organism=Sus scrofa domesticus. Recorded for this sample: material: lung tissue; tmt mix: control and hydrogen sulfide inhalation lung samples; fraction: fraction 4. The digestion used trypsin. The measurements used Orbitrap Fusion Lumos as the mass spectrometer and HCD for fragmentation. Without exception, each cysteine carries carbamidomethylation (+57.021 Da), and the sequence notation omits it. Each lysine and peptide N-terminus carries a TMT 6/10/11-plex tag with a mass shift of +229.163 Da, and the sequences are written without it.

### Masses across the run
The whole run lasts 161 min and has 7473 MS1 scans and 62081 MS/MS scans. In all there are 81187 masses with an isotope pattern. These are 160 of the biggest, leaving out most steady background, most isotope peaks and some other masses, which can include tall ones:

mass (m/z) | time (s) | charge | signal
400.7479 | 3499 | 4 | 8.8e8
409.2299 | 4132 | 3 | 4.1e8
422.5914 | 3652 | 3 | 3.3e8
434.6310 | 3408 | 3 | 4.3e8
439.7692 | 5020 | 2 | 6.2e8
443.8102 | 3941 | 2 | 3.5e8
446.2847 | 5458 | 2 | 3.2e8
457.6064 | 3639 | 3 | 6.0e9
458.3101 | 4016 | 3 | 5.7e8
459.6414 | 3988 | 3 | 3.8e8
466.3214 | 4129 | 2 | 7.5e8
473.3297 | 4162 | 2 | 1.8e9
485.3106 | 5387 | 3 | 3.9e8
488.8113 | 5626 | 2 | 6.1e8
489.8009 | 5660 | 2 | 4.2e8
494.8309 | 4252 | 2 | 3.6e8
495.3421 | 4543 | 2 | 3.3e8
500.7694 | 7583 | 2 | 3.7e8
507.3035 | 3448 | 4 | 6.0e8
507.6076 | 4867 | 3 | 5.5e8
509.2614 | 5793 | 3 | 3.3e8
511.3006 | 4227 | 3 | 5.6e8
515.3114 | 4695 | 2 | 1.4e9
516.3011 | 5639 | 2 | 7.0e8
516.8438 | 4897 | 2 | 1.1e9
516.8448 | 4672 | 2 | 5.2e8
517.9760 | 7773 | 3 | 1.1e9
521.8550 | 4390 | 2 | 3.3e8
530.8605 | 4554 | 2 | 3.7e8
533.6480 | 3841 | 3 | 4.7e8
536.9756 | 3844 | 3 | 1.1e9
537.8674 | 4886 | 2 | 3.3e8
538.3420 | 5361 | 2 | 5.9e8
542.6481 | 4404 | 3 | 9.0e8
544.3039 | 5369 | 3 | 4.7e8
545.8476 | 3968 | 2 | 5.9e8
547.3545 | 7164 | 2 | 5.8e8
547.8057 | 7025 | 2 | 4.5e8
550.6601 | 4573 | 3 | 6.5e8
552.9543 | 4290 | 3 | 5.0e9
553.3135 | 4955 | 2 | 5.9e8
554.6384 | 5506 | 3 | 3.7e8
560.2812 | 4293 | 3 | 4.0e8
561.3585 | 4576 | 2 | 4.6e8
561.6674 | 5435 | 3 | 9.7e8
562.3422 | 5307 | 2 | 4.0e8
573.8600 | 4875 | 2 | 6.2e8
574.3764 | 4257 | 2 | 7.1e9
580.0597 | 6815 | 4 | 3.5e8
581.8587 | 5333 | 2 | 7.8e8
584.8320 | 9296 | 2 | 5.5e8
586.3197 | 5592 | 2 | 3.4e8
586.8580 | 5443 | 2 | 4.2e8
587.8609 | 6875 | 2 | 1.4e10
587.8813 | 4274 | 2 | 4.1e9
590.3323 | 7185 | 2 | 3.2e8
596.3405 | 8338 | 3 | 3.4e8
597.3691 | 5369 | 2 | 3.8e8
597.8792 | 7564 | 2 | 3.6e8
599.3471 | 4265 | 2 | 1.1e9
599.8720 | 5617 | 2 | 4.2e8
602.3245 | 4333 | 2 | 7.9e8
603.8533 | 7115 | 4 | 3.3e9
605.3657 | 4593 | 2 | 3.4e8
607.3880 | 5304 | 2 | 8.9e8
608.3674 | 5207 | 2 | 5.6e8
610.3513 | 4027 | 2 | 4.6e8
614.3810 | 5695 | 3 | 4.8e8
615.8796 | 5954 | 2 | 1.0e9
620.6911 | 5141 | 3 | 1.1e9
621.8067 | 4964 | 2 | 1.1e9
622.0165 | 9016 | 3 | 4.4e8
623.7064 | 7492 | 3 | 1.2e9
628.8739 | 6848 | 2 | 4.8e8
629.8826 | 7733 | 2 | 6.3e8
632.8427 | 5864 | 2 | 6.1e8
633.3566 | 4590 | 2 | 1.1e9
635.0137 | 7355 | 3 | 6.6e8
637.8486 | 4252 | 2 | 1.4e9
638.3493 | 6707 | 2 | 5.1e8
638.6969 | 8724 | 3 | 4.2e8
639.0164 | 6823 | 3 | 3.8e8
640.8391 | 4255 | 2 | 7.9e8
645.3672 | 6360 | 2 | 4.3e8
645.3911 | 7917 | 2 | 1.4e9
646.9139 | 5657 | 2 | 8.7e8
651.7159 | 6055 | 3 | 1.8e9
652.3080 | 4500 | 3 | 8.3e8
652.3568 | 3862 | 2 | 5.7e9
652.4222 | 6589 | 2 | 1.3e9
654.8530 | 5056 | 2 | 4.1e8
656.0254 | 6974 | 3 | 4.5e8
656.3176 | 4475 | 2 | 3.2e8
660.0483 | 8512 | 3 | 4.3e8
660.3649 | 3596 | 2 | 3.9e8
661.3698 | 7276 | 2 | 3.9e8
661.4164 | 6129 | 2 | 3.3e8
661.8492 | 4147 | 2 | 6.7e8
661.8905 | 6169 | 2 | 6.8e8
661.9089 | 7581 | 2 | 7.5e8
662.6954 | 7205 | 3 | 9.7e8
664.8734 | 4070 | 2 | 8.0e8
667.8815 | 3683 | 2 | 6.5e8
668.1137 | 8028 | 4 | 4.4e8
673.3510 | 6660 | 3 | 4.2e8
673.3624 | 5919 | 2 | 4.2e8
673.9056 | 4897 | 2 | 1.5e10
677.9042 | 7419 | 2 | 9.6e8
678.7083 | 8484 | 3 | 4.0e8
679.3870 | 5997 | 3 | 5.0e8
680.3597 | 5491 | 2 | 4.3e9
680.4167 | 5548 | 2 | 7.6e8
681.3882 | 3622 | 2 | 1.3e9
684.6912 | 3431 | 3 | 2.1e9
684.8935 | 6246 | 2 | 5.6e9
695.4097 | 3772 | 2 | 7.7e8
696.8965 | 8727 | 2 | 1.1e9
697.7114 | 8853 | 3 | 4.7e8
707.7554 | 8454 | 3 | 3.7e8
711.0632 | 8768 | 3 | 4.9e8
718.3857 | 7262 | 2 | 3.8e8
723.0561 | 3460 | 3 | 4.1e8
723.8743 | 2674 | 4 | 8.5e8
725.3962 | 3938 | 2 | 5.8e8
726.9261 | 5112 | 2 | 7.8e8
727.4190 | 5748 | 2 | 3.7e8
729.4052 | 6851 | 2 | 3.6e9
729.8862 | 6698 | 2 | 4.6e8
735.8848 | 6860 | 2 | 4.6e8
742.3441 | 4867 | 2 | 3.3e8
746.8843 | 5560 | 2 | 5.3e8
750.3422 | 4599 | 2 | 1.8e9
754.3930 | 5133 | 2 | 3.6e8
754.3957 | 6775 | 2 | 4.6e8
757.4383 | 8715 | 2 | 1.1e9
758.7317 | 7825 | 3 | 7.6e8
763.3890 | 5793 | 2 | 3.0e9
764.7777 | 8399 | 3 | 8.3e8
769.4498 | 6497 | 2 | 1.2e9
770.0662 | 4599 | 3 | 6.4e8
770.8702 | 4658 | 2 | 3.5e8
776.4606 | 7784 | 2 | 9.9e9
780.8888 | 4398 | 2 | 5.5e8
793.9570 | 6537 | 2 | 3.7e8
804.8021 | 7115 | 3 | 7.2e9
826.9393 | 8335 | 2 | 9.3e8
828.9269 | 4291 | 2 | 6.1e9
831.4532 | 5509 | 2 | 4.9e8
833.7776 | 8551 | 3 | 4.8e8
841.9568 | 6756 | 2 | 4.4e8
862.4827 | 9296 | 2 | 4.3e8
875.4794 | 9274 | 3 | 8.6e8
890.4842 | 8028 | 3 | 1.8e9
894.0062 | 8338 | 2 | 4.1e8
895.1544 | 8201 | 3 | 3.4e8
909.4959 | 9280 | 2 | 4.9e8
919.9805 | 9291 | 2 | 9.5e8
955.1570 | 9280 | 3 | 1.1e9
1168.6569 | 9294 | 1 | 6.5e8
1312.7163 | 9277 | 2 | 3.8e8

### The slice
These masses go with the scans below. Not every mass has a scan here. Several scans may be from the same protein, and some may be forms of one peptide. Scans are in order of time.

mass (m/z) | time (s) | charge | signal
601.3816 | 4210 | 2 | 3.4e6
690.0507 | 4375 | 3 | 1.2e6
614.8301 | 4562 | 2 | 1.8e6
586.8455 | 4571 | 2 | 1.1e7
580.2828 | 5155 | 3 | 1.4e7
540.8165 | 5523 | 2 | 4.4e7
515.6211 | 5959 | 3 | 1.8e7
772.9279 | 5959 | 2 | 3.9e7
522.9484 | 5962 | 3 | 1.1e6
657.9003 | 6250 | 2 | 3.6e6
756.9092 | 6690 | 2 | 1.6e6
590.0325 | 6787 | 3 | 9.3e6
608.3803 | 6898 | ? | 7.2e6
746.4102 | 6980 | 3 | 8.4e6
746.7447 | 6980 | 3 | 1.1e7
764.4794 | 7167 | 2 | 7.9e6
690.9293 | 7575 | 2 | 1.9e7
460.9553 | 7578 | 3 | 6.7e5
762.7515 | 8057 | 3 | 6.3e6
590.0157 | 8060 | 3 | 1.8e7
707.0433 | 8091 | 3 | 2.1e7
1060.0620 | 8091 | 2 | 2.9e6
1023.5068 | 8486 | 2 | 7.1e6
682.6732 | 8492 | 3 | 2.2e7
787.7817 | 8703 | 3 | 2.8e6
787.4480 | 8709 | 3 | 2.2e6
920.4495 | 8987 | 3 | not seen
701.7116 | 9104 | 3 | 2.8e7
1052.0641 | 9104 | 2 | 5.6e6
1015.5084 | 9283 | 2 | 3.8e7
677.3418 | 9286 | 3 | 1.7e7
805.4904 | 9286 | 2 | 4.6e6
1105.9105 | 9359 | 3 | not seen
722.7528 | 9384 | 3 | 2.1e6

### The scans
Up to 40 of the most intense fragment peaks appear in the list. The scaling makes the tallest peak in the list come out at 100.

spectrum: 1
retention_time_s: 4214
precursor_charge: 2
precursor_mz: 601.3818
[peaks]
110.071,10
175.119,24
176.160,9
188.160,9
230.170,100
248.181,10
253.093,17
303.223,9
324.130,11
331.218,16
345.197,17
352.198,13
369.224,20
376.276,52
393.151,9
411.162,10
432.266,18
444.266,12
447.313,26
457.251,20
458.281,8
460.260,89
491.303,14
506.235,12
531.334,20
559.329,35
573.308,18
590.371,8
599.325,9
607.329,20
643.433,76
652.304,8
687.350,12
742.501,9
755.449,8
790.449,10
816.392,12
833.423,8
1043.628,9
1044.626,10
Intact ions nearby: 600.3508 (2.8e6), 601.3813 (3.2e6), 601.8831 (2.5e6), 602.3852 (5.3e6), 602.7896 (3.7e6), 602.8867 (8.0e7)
Assignments: y1 +K (376.276), y2 +A (447.313), y4 +PV (643.433), y5 +V (742.501), b1 +T (331.218), b2 +E (460.260), b3 +V (559.329), b5 +PV (755.449), a1 (303.223), a2 (432.266), a3 (531.334), tag ion (230.170)
Top hit: TEVPVAK (confidence 0.99)
Protein: Intersectin 2 (A0A8D1IB02)

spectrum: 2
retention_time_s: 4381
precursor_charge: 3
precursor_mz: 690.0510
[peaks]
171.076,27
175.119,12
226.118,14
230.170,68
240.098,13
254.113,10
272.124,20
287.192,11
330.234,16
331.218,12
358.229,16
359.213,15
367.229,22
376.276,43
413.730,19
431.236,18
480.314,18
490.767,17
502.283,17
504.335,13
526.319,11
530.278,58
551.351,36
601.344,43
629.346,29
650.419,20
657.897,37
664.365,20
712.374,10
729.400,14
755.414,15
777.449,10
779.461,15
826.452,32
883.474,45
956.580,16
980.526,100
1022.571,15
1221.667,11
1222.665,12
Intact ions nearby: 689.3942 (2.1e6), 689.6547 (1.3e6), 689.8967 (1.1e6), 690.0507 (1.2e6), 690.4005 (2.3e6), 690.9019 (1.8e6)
Assignments: y1 +K (376.276), y2 +Q (504.335), y3 +C (664.365), y4 +L (777.449), b1 +H (367.229), b2 +I (480.314), b3 +A (551.351), b4 +V (650.419), b5 +E (779.461), tag ion (230.170)
Top hit: HIAVEQQQQLCQK (confidence 0.99)
Protein: Aryl hydrocarbon receptor (AHR, A0A8D1QSJ6)

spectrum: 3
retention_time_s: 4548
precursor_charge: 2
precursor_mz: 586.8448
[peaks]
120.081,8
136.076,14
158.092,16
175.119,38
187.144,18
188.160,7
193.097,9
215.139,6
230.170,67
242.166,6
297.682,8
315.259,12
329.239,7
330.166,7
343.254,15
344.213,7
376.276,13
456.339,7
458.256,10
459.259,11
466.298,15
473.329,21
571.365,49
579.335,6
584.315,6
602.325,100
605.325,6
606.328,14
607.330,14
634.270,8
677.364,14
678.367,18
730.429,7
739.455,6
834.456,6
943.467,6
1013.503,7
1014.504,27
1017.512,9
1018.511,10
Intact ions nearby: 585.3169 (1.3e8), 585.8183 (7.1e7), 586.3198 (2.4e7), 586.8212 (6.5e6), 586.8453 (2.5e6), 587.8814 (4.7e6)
Assignments: y1 +R (175.119), y6 (602.325), b1 +I (343.254), b2 +I (456.339), b3 +D (571.365), b5 +PA (739.455), y1-NH3 (158.092), y6-H2O (584.315), a1 (315.259), tag ion (230.170)
Top hit: IIDPATSAR (confidence 0.98)
Protein: Plectin (A0A480IJD1)

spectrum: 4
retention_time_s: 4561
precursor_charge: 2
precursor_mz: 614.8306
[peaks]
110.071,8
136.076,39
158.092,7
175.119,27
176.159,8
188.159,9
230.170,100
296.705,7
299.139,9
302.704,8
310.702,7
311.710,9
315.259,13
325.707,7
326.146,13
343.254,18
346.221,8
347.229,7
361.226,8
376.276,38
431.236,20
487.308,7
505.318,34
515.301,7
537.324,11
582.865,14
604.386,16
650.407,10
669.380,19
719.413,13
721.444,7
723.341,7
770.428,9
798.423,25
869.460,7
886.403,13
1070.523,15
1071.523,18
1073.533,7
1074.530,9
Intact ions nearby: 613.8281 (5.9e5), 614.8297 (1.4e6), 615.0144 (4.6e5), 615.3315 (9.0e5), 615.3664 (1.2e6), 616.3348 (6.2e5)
Assignments: y1 +R (175.119), y4 +AGQ (431.236), y6 +YE (723.341), y7 +Y (886.403), b1 +L (343.254), b3 +YY (669.380), b4 +E (798.423), b5 +A (869.460), y1-NH3 (158.092), a1 (315.259), a4 (770.428), Y immonium (136.076), tag ion (230.170)
Top hit: LYYEAGQR (confidence 0.99)
Protein: Plectin (A0A480IJD1)

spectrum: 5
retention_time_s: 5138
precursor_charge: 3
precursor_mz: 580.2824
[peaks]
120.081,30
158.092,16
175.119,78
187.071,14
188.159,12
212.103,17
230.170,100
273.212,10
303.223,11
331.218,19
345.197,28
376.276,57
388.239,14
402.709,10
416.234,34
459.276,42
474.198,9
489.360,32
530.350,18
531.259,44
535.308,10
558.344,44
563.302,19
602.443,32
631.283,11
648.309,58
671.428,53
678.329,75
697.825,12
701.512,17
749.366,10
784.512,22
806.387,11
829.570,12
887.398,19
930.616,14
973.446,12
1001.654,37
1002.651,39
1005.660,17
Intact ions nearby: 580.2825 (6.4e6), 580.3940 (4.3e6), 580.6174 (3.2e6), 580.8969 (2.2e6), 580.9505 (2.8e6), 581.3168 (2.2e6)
Assignments: y1 +R (175.119), y5 (648.309), y6++ +R (402.709), y9++ +AGE (531.259), y12++ +AFD (697.825), b1 +D (345.197), b2 +A (416.234), b3 +F (563.302), b4 +D (678.329), b5 +A (749.366), b6 +G (806.387), y1-NH3 (158.092), y5-NH3 (631.283), y8-NH3 (973.446), a2 (388.239), a3 (535.308), DA internal (187.071), PN internal (212.103), PNFD internal (474.198), F immonium (120.081), tag ion (230.170)
Top hit: DAFDAGERPNFDR (confidence 0.99)
Protein: Rho GTPase activating protein 25 (ARHGAP25, A0A8D1HQW1)

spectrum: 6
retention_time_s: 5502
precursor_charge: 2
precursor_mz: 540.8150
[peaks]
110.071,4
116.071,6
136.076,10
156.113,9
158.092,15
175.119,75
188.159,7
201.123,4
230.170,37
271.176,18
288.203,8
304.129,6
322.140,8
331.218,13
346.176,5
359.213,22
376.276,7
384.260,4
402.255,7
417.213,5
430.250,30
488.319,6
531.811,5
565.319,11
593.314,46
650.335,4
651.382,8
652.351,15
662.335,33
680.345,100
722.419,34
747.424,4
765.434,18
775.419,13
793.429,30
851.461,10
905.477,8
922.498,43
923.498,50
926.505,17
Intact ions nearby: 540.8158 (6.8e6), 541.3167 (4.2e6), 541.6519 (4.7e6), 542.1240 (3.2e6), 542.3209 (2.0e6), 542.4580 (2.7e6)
Assignments: y1 +R (175.119), y2 +L (288.203), y4 +SL (488.319), y5 +Y (651.382), y6 +A (722.419), b1 +E (359.213), b2 +A (430.250), b3 +Y (593.314), b4 +S (680.345), b5 +L (793.429), y1-NH3 (158.092), y2-NH3 (271.176), y3-NH3 (384.260), b4-H2O (662.335), b5-H2O (775.419), a1 (331.218), a2 (402.255), a3 (565.319), a4 (652.351), a5 (765.434), parent-H2O++ (531.811), SL internal (201.123), AYS-H2O internal (304.129), AYS internal (322.140), Y immonium (136.076), tag ion (230.170)
Top hit: EAYSLLR (confidence 0.99)
Protein: Plectin (A0A480IJD1)

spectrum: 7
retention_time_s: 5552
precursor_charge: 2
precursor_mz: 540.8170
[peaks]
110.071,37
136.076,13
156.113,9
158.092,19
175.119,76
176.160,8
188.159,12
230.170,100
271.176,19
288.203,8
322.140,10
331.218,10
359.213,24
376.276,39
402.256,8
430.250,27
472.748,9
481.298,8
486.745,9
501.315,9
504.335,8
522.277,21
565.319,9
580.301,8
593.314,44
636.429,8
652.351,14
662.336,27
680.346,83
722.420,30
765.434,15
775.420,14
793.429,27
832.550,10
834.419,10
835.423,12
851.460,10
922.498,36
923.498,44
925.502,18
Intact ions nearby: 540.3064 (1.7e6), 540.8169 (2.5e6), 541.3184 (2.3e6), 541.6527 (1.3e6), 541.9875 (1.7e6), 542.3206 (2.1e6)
Same precursor as scan 6. Shared peaks include that scan's b1, b2, b3, b4, b5, y1, y2 and y6.
Assignments: y1 +R (175.119), y2 +L (288.203), y6 (722.420), b1 +E (359.213), b2 +A (430.250), b3 +Y (593.314), b4 +S (680.346), b5 +L (793.429), y1-NH3 (158.092), y2-NH3 (271.176), b4-H2O (662.336), b5-H2O (775.420), a1 (331.218), a2 (402.256), a3 (565.319), a4 (652.351), a5 (765.434), AYS internal (322.140), Y immonium (136.076), tag ion (230.170)
Top hit: EAYSLLR (confidence 0.99)
Protein: Plectin (A0A480IJD1)

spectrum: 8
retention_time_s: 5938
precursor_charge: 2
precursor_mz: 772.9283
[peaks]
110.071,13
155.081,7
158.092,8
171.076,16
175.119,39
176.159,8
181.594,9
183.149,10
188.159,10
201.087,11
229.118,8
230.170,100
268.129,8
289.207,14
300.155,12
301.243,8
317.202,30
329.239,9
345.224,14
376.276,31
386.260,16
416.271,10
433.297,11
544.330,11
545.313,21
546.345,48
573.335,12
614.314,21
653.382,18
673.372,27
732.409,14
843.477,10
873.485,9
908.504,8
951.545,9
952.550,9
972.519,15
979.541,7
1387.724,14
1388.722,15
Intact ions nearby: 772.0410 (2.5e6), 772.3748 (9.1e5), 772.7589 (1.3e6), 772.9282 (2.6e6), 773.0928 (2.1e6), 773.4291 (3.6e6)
Assignments: y1 +R (175.119), y3 +AV (345.224), y5 +VE (573.335), b1 +S (317.202), b2 +V (416.271), b3 +Q (544.330), b4 +E (673.372), b6 +VA (843.477), b7 +E (972.519), y1-NH3 (158.092), a1 (289.207), EVA internal (300.155), tag ion (230.170)
Top hit: SVQEVAEVEAVR (confidence 0.99)
Protein: Plectin (A0A480IJD1)

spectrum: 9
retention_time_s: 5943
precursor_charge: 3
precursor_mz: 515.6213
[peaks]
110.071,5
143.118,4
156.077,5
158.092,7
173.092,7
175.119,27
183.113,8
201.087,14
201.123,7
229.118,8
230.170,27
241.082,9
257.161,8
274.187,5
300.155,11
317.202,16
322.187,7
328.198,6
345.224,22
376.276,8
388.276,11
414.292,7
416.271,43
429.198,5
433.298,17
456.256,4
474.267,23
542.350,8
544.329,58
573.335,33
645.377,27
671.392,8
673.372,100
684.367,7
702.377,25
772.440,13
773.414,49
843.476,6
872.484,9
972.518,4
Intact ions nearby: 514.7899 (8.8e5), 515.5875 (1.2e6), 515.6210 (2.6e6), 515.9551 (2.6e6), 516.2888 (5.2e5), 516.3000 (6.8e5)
The same neutral mass as scan 8, in a different charge state and at about the same time. Shared peaks include scan 8's b2, b3, b4, b6, b7, y1, y3 and y5.
Assignments: y1 +R (175.119), y2 +V (274.187), y3 +A (345.224), y4 +E (474.267), y5 +V (573.335), y6 +E (702.377), y7 +A (773.414), y8 +V (872.484), b1 +S (317.202), b2 +V (416.271), b3 +Q (544.329), b4 +E (673.372), b5 +V (772.440), b6 +A (843.476), b7 +E (972.518), y1-NH3 (158.092), y2-NH3 (257.161), y3-NH3 (328.198), y4-H2O (456.256), y6-H2O (684.367), a2 (388.276), a4 (645.377), AE-CO internal (173.092), AE internal (201.087), EV-CO internal (201.123), EV internal (229.118), EVA internal (300.155), EVAE internal (429.198), tag ion (230.170)
Top hit: SVQEVAEVEAVR (confidence 0.99)
Protein: Plectin (A0A480IJD1)

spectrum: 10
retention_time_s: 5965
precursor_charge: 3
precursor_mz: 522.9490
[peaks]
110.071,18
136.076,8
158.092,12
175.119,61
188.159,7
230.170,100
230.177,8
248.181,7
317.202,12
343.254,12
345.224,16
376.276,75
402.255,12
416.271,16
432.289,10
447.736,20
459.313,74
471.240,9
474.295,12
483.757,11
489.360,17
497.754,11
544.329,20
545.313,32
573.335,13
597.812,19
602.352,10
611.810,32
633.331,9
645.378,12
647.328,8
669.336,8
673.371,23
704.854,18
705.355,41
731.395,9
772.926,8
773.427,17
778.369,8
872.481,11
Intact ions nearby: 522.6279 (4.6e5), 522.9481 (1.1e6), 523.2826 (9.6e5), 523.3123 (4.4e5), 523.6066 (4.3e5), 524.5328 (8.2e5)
Against scan 9, this peptide measures about 21.98 Da heavier. Recurring here: scan 9's b1, b2, b3, b4, y1, y3 and y5.
Assignments: y1 +R (175.119), y3 +AV (345.224), y5 +VE (573.335), y8++ +VAE(+21.98) (447.736), b1 +S (317.202), b2 +V (416.271), b3 +Q (544.329), b4 +E (673.371), y1-NH3 (158.092), y7-NH3 (778.369), a4 (645.378), tag ion (230.170)
Top hit: SVQEVAEVEAVR with a sodium ion in place of a proton (+21.982 Da) (unlocalised) (confidence 0.90)
Protein: Plectin (A0A480IJD1)

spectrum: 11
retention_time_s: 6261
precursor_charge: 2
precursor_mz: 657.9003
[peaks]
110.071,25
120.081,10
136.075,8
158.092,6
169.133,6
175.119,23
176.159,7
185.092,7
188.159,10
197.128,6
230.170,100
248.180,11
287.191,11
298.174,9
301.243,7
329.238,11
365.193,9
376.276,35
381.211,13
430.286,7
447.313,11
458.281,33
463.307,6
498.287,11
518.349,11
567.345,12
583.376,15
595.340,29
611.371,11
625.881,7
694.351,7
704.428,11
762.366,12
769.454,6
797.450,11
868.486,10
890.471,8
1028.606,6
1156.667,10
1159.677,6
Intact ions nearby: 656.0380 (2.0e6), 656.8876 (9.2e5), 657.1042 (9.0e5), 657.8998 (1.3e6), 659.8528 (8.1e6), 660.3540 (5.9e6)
Assignments: y1 +K (376.276), y2 +A (447.313), y3 +A (518.349), y4 +W (704.428), y8 (1028.606), b1 +G (287.191), b4 +PGG (498.287), b5 +I (611.371), b6 +W (797.450), b7 +A (868.486), y2-NH3 (430.286), a5 (583.376), a6 (769.454), tag ion (230.170)
Top hit: GPGGIWAAK (confidence 0.99)
Protein: Serum amyloid A-4 protein (SAA4, P0DSN9)

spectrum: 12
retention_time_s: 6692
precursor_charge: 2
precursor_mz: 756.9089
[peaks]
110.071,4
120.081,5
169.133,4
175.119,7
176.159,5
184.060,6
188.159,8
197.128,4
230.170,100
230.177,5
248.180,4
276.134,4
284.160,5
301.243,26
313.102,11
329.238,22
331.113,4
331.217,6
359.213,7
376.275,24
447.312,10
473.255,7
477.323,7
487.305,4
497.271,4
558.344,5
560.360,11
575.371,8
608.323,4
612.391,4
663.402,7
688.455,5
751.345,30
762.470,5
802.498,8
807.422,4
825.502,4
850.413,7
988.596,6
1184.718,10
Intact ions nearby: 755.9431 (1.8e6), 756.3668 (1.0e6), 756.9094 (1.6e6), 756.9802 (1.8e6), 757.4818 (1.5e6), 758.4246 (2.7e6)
Assignments: y1 +K (376.275), y2 +T (477.323), y3 +W (663.402), y4 +V (762.470), b1 +E (359.213), b2 +N (473.255), b4 +YD (751.345), b5 +V (850.413), a1 (331.217), a3 (608.323), tag ion (230.170)
Top hit: ENYDVWTK (confidence 0.99)
Protein: Rho GTPase activating protein 25 (ARHGAP25, A0A8D1HQW1)
Probable co-eluting peptide: VPVSVNLQAK/2 at m/z 756.98, with y2 (447.312), y3 (575.371), b4 (612.391), y4 (688.455), y5 (802.498), b6 (825.502), y7 (988.596), y9 (1184.718)

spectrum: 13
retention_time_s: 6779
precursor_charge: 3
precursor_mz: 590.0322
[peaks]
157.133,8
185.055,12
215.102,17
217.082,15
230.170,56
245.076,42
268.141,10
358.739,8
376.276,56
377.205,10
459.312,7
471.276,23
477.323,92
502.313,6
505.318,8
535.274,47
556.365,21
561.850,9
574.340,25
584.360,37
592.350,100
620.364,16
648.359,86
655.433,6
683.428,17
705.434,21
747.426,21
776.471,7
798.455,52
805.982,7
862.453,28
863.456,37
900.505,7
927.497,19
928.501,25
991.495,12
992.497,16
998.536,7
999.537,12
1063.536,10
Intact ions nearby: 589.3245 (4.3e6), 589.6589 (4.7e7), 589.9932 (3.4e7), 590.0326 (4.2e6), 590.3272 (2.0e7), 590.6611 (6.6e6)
Assignments: y1 +K (376.276), y2 +E (505.318), b2++ +KE (358.739), b5++ +LSS (502.313), parent-NH3+++ (584.360), tag ion (230.170)
Top hit: KELSSFIEK (confidence 0.70) or ITKDSFIEK (confidence 0.15)
Protein: Vitamin D-binding protein (GC, A0A8D0T3D6), if the peptide is right
Probable co-eluting peptide: M(+15.99)TGLVDEAIDTK/3 at m/z 589.66, with y2 (477.323), b3 (535.274), y3 (592.350), b4 (648.359), y4 (705.434), b5 (747.426), y5 (776.471), b6 (862.453), b7 (991.495)

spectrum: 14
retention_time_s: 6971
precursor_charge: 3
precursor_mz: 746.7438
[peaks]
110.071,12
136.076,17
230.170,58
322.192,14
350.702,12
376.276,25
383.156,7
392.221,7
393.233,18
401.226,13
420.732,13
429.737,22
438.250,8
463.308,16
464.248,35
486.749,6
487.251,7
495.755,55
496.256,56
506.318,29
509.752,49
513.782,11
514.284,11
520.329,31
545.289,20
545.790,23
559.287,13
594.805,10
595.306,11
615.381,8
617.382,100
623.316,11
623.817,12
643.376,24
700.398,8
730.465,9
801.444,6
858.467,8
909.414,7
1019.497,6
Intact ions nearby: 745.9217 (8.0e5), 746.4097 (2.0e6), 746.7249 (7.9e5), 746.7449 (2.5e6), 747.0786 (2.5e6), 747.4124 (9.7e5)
Assignments: y1 +K (376.276), y2 +S (463.308), y3 +G (520.329), y4 +P (617.382), y5 +L (730.465), b1 +Y (393.233), b2 +L (506.318), b3 +H (643.376), b3++ (322.192), b4 +G (700.398), b4++ (350.702), b5 +T (801.444), b5++ (401.226), b6 +G (858.467), b6++ (429.737), b7++ +C (509.752), b8++ +V (559.287), b9++ +A (594.805), b10++ +G (623.316), b5-H2O++ (392.221), b6-H2O++ (420.732), a3 (615.381), H immonium (110.071), Y immonium (136.076), tag ion (230.170), b9++ iso1 (595.306), b10++ iso1 (623.817)
Top hit: YLHGTGCVAGVYLPGSK at M+1 (confidence 0.99)
Protein: Plectin (A0A480IJD1)

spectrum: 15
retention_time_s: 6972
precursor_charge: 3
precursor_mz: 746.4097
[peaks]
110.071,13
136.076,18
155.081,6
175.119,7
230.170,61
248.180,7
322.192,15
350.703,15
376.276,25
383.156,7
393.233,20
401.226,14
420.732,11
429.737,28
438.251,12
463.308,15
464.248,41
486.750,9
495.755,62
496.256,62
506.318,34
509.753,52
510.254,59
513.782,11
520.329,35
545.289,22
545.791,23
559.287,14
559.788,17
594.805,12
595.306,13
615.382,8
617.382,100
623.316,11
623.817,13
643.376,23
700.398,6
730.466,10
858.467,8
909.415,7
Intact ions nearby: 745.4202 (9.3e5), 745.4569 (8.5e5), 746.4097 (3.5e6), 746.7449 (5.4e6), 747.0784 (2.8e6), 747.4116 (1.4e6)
Assignments: y1 +K (376.276), y2 +S (463.308), y3 +G (520.329), y4 +P (617.382), y5 +L (730.466), b1 +Y (393.233), b2 +L (506.318), b3 +H (643.376), b3++ (322.192), b4 +G (700.398), b4++ (350.703), b5++ +T (401.226), b6 +G (858.467), b6++ (429.737), b7++ +C (509.753), b8++ +V (559.287), b9++ +A (594.805), b10++ +G (623.316), b6-H2O++ (420.732), a3 (615.382), PG internal (155.081), H immonium (110.071), Y immonium (136.076), tag ion (230.170), b7++ iso1 (510.254), b8++ iso1 (559.788), b9++ iso1 (595.306), b10++ iso1 (623.817)
Top hit: YLHGTGCVAGVYLPGSK (confidence 0.99)
Protein: Plectin (A0A480IJD1)

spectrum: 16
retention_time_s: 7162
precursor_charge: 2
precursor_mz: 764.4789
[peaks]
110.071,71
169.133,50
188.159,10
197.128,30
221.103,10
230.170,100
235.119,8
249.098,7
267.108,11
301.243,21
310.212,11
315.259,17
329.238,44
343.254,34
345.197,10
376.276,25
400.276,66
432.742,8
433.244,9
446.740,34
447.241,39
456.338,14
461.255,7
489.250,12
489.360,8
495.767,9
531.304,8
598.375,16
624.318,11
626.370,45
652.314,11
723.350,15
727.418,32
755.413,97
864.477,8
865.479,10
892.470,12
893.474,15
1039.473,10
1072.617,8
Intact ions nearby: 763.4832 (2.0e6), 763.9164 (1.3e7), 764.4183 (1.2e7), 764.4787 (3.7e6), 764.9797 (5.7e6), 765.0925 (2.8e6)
Assignments: y1 +K (376.276), y8 (1072.617), b1 +L (343.254), b2 +L (456.338), a1 (315.259), tag ion (230.170)
Top hit: LLPLTDQAAK (confidence 0.90)
Protein: Plectin (A0A480IJD1)

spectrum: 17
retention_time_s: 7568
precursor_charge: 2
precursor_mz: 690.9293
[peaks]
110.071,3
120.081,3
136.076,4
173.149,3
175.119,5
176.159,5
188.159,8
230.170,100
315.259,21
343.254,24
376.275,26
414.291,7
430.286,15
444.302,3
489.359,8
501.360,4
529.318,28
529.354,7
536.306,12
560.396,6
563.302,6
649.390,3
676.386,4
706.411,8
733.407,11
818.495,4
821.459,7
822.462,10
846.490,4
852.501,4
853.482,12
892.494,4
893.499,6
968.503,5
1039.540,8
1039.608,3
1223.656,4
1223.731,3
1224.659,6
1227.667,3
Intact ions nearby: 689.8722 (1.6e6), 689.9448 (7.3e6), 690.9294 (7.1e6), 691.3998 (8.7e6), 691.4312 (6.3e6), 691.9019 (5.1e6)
Assignments: y1 +K (376.275), y2 +L (489.359), y3 +A (560.396), y5 +YE (852.501), b1 +L (343.254), b2 +S (430.286), b3 +V (529.354), b5 +YE (821.459), b6 +A (892.494), a1 (315.259), a3 (501.360), Y immonium (136.076), tag ion (230.170)
Top hit: LSVYEALK (confidence 0.99)
Protein: Plectin (A0A480IJD1)
Probable co-eluting peptide: IADFGLCK/2 at m/z 691.40, with b2 (414.291), b3 (529.318), y2 (536.306), y3 (649.390), b4 (676.386), y4 (706.411), b5 (733.407), b6 (846.490), y5 (853.482), y6 (968.503), y7 (1039.540)

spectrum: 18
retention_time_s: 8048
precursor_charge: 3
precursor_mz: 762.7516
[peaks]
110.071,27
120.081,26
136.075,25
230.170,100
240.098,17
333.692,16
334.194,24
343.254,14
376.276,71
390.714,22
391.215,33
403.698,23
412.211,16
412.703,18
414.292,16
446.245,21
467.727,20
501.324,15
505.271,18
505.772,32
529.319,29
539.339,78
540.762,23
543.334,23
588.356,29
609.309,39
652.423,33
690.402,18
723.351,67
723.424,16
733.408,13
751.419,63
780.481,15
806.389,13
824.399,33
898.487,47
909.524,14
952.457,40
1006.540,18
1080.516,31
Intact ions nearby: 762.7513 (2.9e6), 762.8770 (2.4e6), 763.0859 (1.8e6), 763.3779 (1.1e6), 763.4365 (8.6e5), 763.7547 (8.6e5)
Assignments: y1 +K (376.276), y2 +Y (539.339), y3 +L (652.423), y4 +Q (780.481), y5 +E (909.524), b2 +ES (446.245), b3 +Y (609.309), b4 +N (723.351), b5 +T (824.399), b6 +Q (952.457), b7 +Q (1080.516), b5-H2O (806.389), Y immonium (136.075), tag ion (230.170)
Top hit: ESYNTQQLALEQLYK (confidence 0.99)
Protein: Intersectin 2 (A0A8D1IB02)

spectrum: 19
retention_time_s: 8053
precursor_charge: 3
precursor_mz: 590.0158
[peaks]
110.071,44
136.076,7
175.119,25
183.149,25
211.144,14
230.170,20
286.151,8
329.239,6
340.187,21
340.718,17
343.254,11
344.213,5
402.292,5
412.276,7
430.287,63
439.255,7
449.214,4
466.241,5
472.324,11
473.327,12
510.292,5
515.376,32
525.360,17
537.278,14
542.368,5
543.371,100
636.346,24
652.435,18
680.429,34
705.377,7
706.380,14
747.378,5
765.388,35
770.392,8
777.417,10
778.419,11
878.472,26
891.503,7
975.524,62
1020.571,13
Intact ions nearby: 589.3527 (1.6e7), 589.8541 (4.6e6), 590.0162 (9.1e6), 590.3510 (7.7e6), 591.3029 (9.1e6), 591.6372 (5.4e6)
Assignments: y1 +R (175.119), y3 +YQ (466.241), y4 +A (537.278), y5 +V (636.346), y6 +E (765.388), y7 +L (878.472), y8 +P (975.524), b1 +L (343.254), b2 +S (430.287), b3 +I (543.371), b4 +H (680.429), b4++ (340.718), y2-NH3 (286.151), y3-NH3 (449.214), y6-H2O (747.378), b2-H2O (412.276), b3-H2O (525.360), a2 (402.292), a3 (515.376), a4 (652.435), LP-CO internal (183.149), LP internal (211.144), PLE internal (340.187), PLEV internal (439.255), PLEVA internal (510.292), H immonium (110.071), Y immonium (136.076), tag ion (230.170)
Top hit: LSIHLPLEVAYQR (confidence 0.99)
Protein: Plectin (A0A480IJD1)

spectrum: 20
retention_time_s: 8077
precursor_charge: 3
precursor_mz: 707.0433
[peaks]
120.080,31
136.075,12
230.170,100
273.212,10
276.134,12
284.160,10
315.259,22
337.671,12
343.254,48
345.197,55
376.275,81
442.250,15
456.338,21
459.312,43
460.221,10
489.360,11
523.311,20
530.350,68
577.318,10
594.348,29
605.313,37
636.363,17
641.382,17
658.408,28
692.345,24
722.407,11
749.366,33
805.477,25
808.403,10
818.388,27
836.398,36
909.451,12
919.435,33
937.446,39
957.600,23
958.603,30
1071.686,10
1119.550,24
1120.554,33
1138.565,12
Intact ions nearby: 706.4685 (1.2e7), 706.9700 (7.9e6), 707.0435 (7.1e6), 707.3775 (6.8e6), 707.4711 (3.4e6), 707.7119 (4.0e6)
Assignments: y1 +K (376.275), y2 +M(+15.99) (523.311), y3 +A (594.348), y4 +Q (722.407), b1 +D (345.197), b2 +P (442.250), b3 +Y (605.313), b4 +S (692.345), b5 +G (749.366), b6 +S (836.398), b7 +T (937.446), y2-CH4SO (459.312), y3-CH4SO (530.350), y4-CH4SO (658.408), y5-CH4SO (805.477), b6-H2O (818.388), b7-H2O (919.435), b9-H2O (1119.550), a3 (577.318), a6 (808.403), a7 (909.451), FQ internal (276.134), F immonium (120.080), Y immonium (136.075), tag ion (230.170), b9-H2O iso1 (1120.554)
Top hit: DPYSGSTISLFQAM(+15.99)K (confidence 0.99)
Protein: Plectin (A0A480IJD1)

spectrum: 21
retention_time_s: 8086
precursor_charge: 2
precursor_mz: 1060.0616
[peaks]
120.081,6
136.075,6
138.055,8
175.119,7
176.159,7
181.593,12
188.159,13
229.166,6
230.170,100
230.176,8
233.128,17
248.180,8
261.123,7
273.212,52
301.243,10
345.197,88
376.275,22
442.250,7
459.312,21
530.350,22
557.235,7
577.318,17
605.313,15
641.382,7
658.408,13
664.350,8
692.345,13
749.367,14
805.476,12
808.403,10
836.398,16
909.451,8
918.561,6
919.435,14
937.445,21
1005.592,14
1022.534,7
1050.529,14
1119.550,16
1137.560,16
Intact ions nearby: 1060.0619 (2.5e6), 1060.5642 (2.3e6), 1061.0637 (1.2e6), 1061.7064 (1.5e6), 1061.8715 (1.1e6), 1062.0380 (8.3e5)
The same neutral mass as scan 20, at another charge and at about the same time. The peaks in common include scan 20's b1, b2, b3, b4, b5, b6, b7 and y1.
Assignments: y1 +K (376.275), b1 +D (345.197), b2 +P (442.250), b3 +Y (605.313), b4 +S (692.345), b5 +G (749.367), b6 +S (836.398), b7 +T (937.445), b8 +I (1050.529), b9 +S (1137.560), y2-CH4SO (459.312), y3-CH4SO (530.350), y4-CH4SO (658.408), y5-CH4SO (805.476), y6-CH4SO (918.561), y7-CH4SO (1005.592), b7-H2O (919.435), b9-H2O (1119.550), a3 (577.318), a4 (664.350), a6 (808.403), a7 (909.451), a8 (1022.534), PY-CO internal (233.128), PY internal (261.123), F immonium (120.081), Y immonium (136.075), tag ion (230.170)
Top hit: DPYSGSTISLFQAM(+15.99)K (confidence 0.99)
Protein: Plectin (A0A480IJD1)

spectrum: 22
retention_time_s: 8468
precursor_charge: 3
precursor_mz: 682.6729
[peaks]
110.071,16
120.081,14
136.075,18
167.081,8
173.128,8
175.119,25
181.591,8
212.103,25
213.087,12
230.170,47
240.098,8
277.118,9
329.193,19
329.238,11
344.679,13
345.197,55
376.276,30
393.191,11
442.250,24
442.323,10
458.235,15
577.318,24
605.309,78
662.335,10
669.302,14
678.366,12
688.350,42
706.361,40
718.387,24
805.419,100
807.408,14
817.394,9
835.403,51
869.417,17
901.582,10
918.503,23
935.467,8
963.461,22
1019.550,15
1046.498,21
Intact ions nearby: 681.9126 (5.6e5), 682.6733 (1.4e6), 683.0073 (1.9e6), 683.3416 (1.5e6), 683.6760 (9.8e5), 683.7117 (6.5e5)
Assignments: y1 +R (175.119), y3 +AM(+15.99) (393.191), y5 +FE (669.302), y7 +SL (869.417), b1 +D (345.197), b2 +P (442.250), b3 +Y (605.309), b4 +T (706.361), b5 +E (835.403), b6 +Q (963.461), y3-CH4SO (329.193), y4-CH4SO (458.235), y6-CH4SO (718.387), y7-CH4SO (805.419), y8-CH4SO (918.503), y9-CH4SO (1019.550), b4-H2O (688.350), b5-H2O (817.394), b7-H2O (1046.498), a3 (577.318), a4 (678.366), a5 (807.408), a6 (935.467), FE internal (277.118), F immonium (120.081), Y immonium (136.075), tag ion (230.170)
Top hit: DPYTEQTISLFEAM(+15.99)R (confidence 0.99)
Protein: Plectin (A0A480IJD1)

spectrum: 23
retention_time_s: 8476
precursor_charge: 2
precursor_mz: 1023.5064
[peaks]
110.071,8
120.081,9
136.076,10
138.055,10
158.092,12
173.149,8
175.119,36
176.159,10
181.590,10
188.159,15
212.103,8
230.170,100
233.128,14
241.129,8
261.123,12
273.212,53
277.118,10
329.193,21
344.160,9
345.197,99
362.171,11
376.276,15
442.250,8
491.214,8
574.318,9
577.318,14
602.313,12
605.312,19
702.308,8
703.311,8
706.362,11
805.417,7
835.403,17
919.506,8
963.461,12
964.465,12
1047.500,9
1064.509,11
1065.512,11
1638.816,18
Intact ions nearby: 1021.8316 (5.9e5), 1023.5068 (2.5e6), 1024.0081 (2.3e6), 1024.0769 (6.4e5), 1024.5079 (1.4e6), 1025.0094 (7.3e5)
Same neutral mass as scan 22, at another charge and at about the same time. Recurring here: that scan's b1, b2, b3, b4, b5, b6 and y1.
Assignments: y1 +R (175.119), b1 +D (345.197), b2 +P (442.250), b3 +Y (605.312), b4 +T (706.362), b5 +E (835.403), b6 +Q (963.461), b7 +T (1064.509), y1-NH3 (158.092), y3-CH4SO (329.193), y7-CH4SO (805.417), a3 (577.318), PYT-H2O internal (344.160), PYT internal (362.171), PYTE internal (491.214), F immonium (120.081), Y immonium (136.076), tag ion (230.170), b6 iso1 (964.465), b7 iso1 (1065.512)
Top hit: DPYTEQTISLFEAM(+15.99)R (confidence 0.99)
Protein: Plectin (A0A480IJD1)

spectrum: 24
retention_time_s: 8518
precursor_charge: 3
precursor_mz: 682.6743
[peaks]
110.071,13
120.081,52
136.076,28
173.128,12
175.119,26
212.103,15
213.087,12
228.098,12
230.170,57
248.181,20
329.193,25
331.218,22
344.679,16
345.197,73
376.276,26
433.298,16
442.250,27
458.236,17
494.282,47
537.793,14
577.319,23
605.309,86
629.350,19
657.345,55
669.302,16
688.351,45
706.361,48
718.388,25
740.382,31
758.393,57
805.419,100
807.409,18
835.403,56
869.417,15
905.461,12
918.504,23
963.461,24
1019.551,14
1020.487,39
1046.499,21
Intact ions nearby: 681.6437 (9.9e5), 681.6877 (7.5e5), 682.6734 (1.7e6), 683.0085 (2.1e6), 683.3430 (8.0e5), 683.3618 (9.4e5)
The same neutral mass as scan 23, in a different charge state. Shared peaks include that scan's b1, b2, b3, b4, b5, b6 and y1.
Assignments: y1 +R (175.119), y5 (669.302), y7 +SL (869.417), b1 +D (345.197), b2 +P (442.250), b3 +Y (605.309), b4 +T (706.361), b5 +E (835.403), b6 +Q (963.461), y3-CH4SO (329.193), y4-CH4SO (458.236), y6-CH4SO (718.388), y7-CH4SO (805.419), y8-CH4SO (918.504), y9-CH4SO (1019.551), b4-H2O (688.351), b7-H2O (1046.499), a3 (577.319), a5 (807.409), F immonium (120.081), Y immonium (136.076), tag ion (230.170)
Top hit: DPYTEQTISLFEAM(+15.99)R (confidence 0.99)
Protein: Plectin (A0A480IJD1)

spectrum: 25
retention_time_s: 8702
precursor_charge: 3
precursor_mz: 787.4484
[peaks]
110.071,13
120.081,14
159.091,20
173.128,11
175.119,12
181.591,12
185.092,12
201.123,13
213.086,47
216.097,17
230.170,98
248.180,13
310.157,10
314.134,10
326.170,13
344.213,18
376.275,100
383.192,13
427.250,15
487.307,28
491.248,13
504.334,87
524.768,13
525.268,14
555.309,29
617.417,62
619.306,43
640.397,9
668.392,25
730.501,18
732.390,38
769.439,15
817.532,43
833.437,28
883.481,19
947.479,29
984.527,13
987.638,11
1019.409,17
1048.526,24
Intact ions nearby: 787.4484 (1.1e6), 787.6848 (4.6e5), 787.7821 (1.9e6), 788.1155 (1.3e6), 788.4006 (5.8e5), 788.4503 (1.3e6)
Assignments: y1 +K (376.275), y2 +Q (504.334), y3 +L (617.417), y4 +L (730.501), y5 +S (817.532), y7 +GI (987.638), b1 +N (344.213), b2 +M(+15.99) (491.248), b3 +Q (619.306), b4 +L (732.390), b5 +T (833.437), b6 +N (947.479), b7 +T (1048.526), y2-NH3 (487.307), b2-CH4SO (427.250), b3-CH4SO (555.309), b4-CH4SO (668.392), b5-CH4SO (769.439), b6-CH4SO (883.481), b7-CH4SO (984.527), IS-CO internal (173.128), PD-CO internal (185.092), IS internal (201.123), PD internal (213.086), TN internal (216.097), TPD internal (314.134), PDL internal (326.170), PDLG internal (383.192), tag ion (230.170)
Top hit: NM(+15.99)QLTNTPDLGISLLQK (confidence 0.99)
Protein: Intersectin 2 (A0A8D1IB02)

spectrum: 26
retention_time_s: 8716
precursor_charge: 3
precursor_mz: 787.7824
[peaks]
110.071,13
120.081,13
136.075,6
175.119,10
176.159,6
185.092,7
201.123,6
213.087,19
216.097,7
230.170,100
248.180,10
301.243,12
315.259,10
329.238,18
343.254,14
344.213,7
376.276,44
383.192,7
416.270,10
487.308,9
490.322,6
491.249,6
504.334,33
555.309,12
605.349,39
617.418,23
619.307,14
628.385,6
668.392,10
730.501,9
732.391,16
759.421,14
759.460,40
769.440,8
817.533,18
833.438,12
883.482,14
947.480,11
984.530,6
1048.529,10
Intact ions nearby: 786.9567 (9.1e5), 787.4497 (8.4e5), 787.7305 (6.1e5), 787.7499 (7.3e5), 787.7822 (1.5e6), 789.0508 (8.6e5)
Assignments: y1 +K (376.276), y2 +Q (504.334), y3 +L (617.418), y4 +L (730.501), y5 +S (817.533), b1 +N (344.213), b2 +M(+15.99) (491.249), b3 +Q (619.307), b4 +L (732.391), b5 +T (833.438), b6 +N (947.480), b7 +T (1048.529), y2-NH3 (487.308), b3-CH4SO (555.309), b4-CH4SO (668.392), b5-CH4SO (769.440), b6-CH4SO (883.482), b7-CH4SO (984.530), PDLG internal (383.192), tag ion (230.170)
Top hit: NM(+15.99)QLTNTPDLGISLLQK at M+1 (confidence 0.99)
Protein: Intersectin 2 (A0A8D1IB02)

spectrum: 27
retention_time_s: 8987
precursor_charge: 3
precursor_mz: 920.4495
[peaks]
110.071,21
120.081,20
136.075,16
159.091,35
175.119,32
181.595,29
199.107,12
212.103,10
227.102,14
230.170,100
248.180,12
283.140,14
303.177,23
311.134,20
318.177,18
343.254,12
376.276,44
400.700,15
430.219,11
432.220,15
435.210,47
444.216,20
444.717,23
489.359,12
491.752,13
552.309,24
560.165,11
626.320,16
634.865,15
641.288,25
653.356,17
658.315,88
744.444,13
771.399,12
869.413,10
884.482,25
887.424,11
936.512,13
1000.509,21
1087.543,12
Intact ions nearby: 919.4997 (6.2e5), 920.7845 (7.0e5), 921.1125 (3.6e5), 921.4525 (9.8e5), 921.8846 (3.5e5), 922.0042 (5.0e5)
Assignments: y1 +R (175.119), y2 +Q (303.177), y3 +E (432.220), y5 +PE (658.315), y6 +I (771.399), y7 +L (884.482), b4 (552.309), b5 +T (653.356), b6++ +M(+15.99) (400.700), b7 +S (887.424), b7++ (444.216), b8 +L (1000.509), y5-NH3 (641.288), b5-H2O++ (318.177), b7-H2O (869.413), b7-H2O++ (435.210), b8-CH4SO (936.512), b8-H2O++ (491.752), PE-CO internal (199.107), PE internal (227.102), H immonium (110.071), W immonium (159.091), tag ion (230.170)
Top hit: HGGATM(+15.99)SLWEVMQSDLIPEEQR (confidence 0.99)
Protein: Plectin (A0A480IJD1)

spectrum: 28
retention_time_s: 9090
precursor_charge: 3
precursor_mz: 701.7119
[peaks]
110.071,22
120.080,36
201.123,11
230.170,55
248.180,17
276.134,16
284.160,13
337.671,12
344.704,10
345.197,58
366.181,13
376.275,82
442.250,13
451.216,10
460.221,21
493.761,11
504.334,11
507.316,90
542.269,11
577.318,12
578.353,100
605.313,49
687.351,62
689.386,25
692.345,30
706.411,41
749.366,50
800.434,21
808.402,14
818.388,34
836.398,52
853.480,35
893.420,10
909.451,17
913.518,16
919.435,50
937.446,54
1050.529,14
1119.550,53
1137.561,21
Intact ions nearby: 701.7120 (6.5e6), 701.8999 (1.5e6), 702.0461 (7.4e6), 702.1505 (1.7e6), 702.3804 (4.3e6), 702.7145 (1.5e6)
Against scan 20, the neutral mass is about 15.99 Da lighter. Shared peaks include scan 20's b1, b2, b3, b4, b5, b6, b7 and y1. Moved by the same mass: scan 20's y2 to 507.316, y3 to 578.353, y4 to 706.411.
Assignments: y1 +K (376.275), y2 +M (507.316), y3 +A (578.353), y4 +Q (706.411), y5 +F (853.480), b1 +D (345.197), b2 +P (442.250), b3 +Y (605.313), b4 +S (692.345), b5 +G (749.366), b6 +S (836.398), b7 +T (937.446), b8 +I (1050.529), b9 +S (1137.561), y4-NH3 (689.386), b6-H2O (818.388), b7-H2O (919.435), b9-H2O (1119.550), a3 (577.318), a6 (808.402), a7 (909.451), IS internal (201.123), FQ internal (276.134), F immonium (120.080), tag ion (230.170)
Top hit: DPYSGSTISLFQAMK (confidence 0.99)
Protein: Plectin (A0A480IJD1)

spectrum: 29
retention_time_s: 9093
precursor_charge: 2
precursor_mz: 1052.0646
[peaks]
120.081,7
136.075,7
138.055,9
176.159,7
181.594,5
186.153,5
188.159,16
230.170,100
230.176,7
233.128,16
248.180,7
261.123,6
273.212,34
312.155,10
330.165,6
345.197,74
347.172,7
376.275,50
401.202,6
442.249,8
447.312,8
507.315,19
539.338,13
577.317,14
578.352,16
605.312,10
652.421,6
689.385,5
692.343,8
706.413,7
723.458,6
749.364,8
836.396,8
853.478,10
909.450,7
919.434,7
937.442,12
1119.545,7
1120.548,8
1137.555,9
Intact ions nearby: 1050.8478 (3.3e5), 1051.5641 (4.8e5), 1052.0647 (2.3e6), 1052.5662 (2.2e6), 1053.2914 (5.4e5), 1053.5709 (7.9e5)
The same neutral mass as scan 28, in a different charge state and at about the same time. Recurring here: that scan's b6, b7, b9, y1, y2, y3, y4 and y5.
Assignments: y1 +K (376.275), y2 +M (507.315), y3 +A (578.352), y4 +Q (706.413), y5 +F (853.478), b1 +D (345.197), b2 +P (442.249), b3 +Y (605.312), b4 +S (692.343), b5 +G (749.364), b6 +S (836.396), b7 +T (937.442), b9 +IS (1137.555), y4-NH3 (689.385), b7-H2O (919.434), b9-H2O (1119.545), a3 (577.317), a7 (909.450), PY-CO internal (233.128), PY internal (261.123), FQA internal (347.172), F immonium (120.081), Y immonium (136.075), tag ion (230.170), b9-H2O iso1 (1120.548)
Top hit: DPYSGSTISLFQAMK (confidence 0.99)
Protein: Plectin (A0A480IJD1)

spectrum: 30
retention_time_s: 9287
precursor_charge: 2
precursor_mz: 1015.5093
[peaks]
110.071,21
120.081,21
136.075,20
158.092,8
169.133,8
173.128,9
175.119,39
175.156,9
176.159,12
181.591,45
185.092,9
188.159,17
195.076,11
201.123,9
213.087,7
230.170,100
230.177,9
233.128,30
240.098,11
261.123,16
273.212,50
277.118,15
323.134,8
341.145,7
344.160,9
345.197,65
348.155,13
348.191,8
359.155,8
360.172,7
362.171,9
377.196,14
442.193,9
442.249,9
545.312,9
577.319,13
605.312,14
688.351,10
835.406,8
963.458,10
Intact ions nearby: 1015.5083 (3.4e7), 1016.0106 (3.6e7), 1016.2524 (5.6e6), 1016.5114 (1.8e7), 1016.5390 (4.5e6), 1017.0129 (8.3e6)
Compared with scan 22, the neutral mass is about 15.99 Da lighter. Recurring here: scan 22's b1, b2, b3, b5, b6 and y1. Shifted by that mass: that scan's y3 to 377.196.
Assignments: y1 +R (175.119), y3 +AM (377.196), b1 +D (345.197), b2 +P (442.249), b3 +Y (605.312), b5 +TE (835.406), b6 +Q (963.458), y1-NH3 (158.092), y3-NH3 (360.172), b4-H2O (688.351), a3 (577.319), TEQ-H2O internal (341.145), PYT-H2O internal (344.160), FEA internal (348.155), SLF internal (348.191), TEQ internal (359.155), PYT internal (362.171), F immonium (120.081), Y immonium (136.075), tag ion (230.170)
Top hit: DPYTEQTISLFEAMR (confidence 0.99)
Protein: Plectin (A0A480IJD1)

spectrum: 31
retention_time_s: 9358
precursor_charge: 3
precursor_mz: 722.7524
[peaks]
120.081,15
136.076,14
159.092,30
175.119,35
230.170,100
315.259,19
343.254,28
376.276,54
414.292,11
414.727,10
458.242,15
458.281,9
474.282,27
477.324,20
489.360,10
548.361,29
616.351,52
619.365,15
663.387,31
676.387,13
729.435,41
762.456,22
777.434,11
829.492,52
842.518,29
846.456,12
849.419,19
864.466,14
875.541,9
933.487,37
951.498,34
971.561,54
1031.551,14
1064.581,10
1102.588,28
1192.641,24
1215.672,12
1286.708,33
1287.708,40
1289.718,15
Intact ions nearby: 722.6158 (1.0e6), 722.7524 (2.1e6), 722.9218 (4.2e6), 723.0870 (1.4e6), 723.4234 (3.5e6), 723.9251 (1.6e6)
Assignments: y1 +K (376.276), y2 +T (477.324), y3 +A (548.361), y4 +D (663.387), y5 +V (762.456), y6 +L (875.541), b3 +FLE (619.365), b4 +G (676.387), b5 +T (777.434), b6 +S (864.466), b7 +S (951.498), b8 +I (1064.581), b10 +AG (1192.641), b6-H2O (846.456), b7-H2O (933.487), F immonium (120.081), tag ion (230.170)
Top hit: FLEGTSSIAGVLVDATK (confidence 0.98)
Protein: Plectin (A0A480IJD1)
Probable co-eluting peptide: LASDLLEWIR/2 at m/z 722.92, with y1 (175.119), b2 (414.292), y3 (474.282), b4 (616.351), b5 (729.435), y6 (829.492), b6 (842.518), b7 (971.561), y8 (1031.551), y9 (1102.588)

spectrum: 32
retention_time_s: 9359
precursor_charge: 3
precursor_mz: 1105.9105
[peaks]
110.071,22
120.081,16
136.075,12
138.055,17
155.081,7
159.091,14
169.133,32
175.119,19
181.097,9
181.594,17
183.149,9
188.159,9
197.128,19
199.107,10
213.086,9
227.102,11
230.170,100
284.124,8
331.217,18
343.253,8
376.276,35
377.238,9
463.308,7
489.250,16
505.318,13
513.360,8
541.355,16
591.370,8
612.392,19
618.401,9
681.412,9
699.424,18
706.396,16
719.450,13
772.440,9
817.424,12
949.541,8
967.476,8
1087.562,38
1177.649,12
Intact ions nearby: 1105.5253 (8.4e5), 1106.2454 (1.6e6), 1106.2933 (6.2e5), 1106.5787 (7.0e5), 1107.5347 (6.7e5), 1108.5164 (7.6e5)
Assignments: y1 +K (376.276), y2 +E (505.318), y3 +L (618.401), y4 +T (719.450), y6 +TE (949.541), y8 +LD (1177.649), b1 +T (331.217), b3 +PL (541.355), b4 +A (612.392), b5 +S (699.424), b8 +WSD (1087.562), b5-H2O (681.412), a3 (513.360), W immonium (159.091), tag ion (230.170)
Top hit: TPLASWSDPTEETGPVAGILDTETLEK (confidence 0.90)
Protein: Plectin (A0A480IJD1)

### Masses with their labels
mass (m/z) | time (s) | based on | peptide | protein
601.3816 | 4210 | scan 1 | TEVPVAK | Intersectin 2 (A0A8D1IB02)
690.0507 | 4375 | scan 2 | HIAVEQQQQLCQK | AHR
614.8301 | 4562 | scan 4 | LYYEAGQR | Plectin (A0A480IJD1)
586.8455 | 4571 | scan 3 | IIDPATSAR | Plectin (A0A480IJD1)
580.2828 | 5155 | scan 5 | DAFDAGERPNFDR | ARHGAP25
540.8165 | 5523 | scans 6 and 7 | EAYSLLR | Plectin (A0A480IJD1)
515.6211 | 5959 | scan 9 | SVQEVAEVEAVR | Plectin (A0A480IJD1)
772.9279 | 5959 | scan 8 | SVQEVAEVEAVR | Plectin (A0A480IJD1)
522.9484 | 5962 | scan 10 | SVQEVAEVEAVR and a sodium ion in place of a proton (+21.982 Da), position not fixed by the fragments | Plectin (A0A480IJD1)
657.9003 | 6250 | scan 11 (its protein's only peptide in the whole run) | GPGGIWAAK | SAA4 (rests on one peptide)
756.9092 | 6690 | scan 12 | ENYDVWTK | ARHGAP25
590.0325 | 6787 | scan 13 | KELSSFIEK (uncertain) | Vitamin D-binding protein (A0A8D0T3D6), if the peptide is right
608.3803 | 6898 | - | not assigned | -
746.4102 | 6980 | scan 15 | YLHGTGCVAGVYLPGSK | Plectin (A0A480IJD1)
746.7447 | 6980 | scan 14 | YLHGTGCVAGVYLPGSK at M+1 | Plectin (A0A480IJD1)
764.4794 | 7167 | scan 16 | LLPLTDQAAK | Plectin (A0A480IJD1)
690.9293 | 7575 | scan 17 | LSVYEALK | Plectin (A0A480IJD1)
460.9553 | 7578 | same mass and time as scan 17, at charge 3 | LSVYEALK | Plectin (A0A480IJD1)
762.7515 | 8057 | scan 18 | ESYNTQQLALEQLYK | Intersectin 2 (A0A8D1IB02)
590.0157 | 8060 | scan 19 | LSIHLPLEVAYQR | Plectin (A0A480IJD1)
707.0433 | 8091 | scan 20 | DPYSGSTISLFQAM(+15.99)K | Plectin (A0A480IJD1)
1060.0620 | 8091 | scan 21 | DPYSGSTISLFQAM(+15.99)K | Plectin (A0A480IJD1)
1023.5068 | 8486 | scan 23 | DPYTEQTISLFEAM(+15.99)R | Plectin (A0A480IJD1)
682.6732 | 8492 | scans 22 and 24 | DPYTEQTISLFEAM(+15.99)R | Plectin (A0A480IJD1)
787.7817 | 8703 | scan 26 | NM(+15.99)QLTNTPDLGISLLQK at M+1 | Intersectin 2 (A0A8D1IB02)
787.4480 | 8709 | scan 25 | NM(+15.99)QLTNTPDLGISLLQK | Intersectin 2 (A0A8D1IB02)
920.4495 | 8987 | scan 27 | HGGATM(+15.99)SLWEVMQSDLIPEEQR | Plectin (A0A480IJD1)
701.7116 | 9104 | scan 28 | DPYSGSTISLFQAMK | Plectin (A0A480IJD1)
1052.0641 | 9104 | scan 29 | DPYSGSTISLFQAMK | Plectin (A0A480IJD1)
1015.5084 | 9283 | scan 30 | DPYTEQTISLFEAMR | Plectin (A0A480IJD1)
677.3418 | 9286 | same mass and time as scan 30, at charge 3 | DPYTEQTISLFEAMR | Plectin (A0A480IJD1)
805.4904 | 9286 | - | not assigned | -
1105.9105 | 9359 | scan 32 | TPLASWSDPTEETGPVAGILDTETLEK | Plectin (A0A480IJD1)
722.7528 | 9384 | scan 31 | FLEGTSSIAGVLVDATK | Plectin (A0A480IJD1)

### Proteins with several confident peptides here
- Scans 1, 18, 25 and 26: 3 peptides of Intersectin 2 (A0A8D1IB02). These scans cover residues 568-584, 653-667 and 1649-1655 of its 1695 residues.
- Scans 3, 4, 6, 7, 8, 9, 10, 14, 15, 16, 17, 19, 20, 21, 22, 23, 24, 27, 28, 29, 30, 31 and 32: 13 peptides of Plectin (A0A480IJD1). These scans cover residues 2865-2874, 2990-3001, 3022-3029, 3051-3059, 3422-3436, 3564-3585, 3645-3651, 3669-3685, 3757-3771, 3798-3810, 3912-3928, 4249-4275 and 4363-4370 of its 4531 residues.
- Scans 5 and 12: 2 peptides of Rho GTPase activating protein 25 (ARHGAP25, A0A8D1HQW1). These scans cover residues 314-326 and 684-691 of its 748 residues.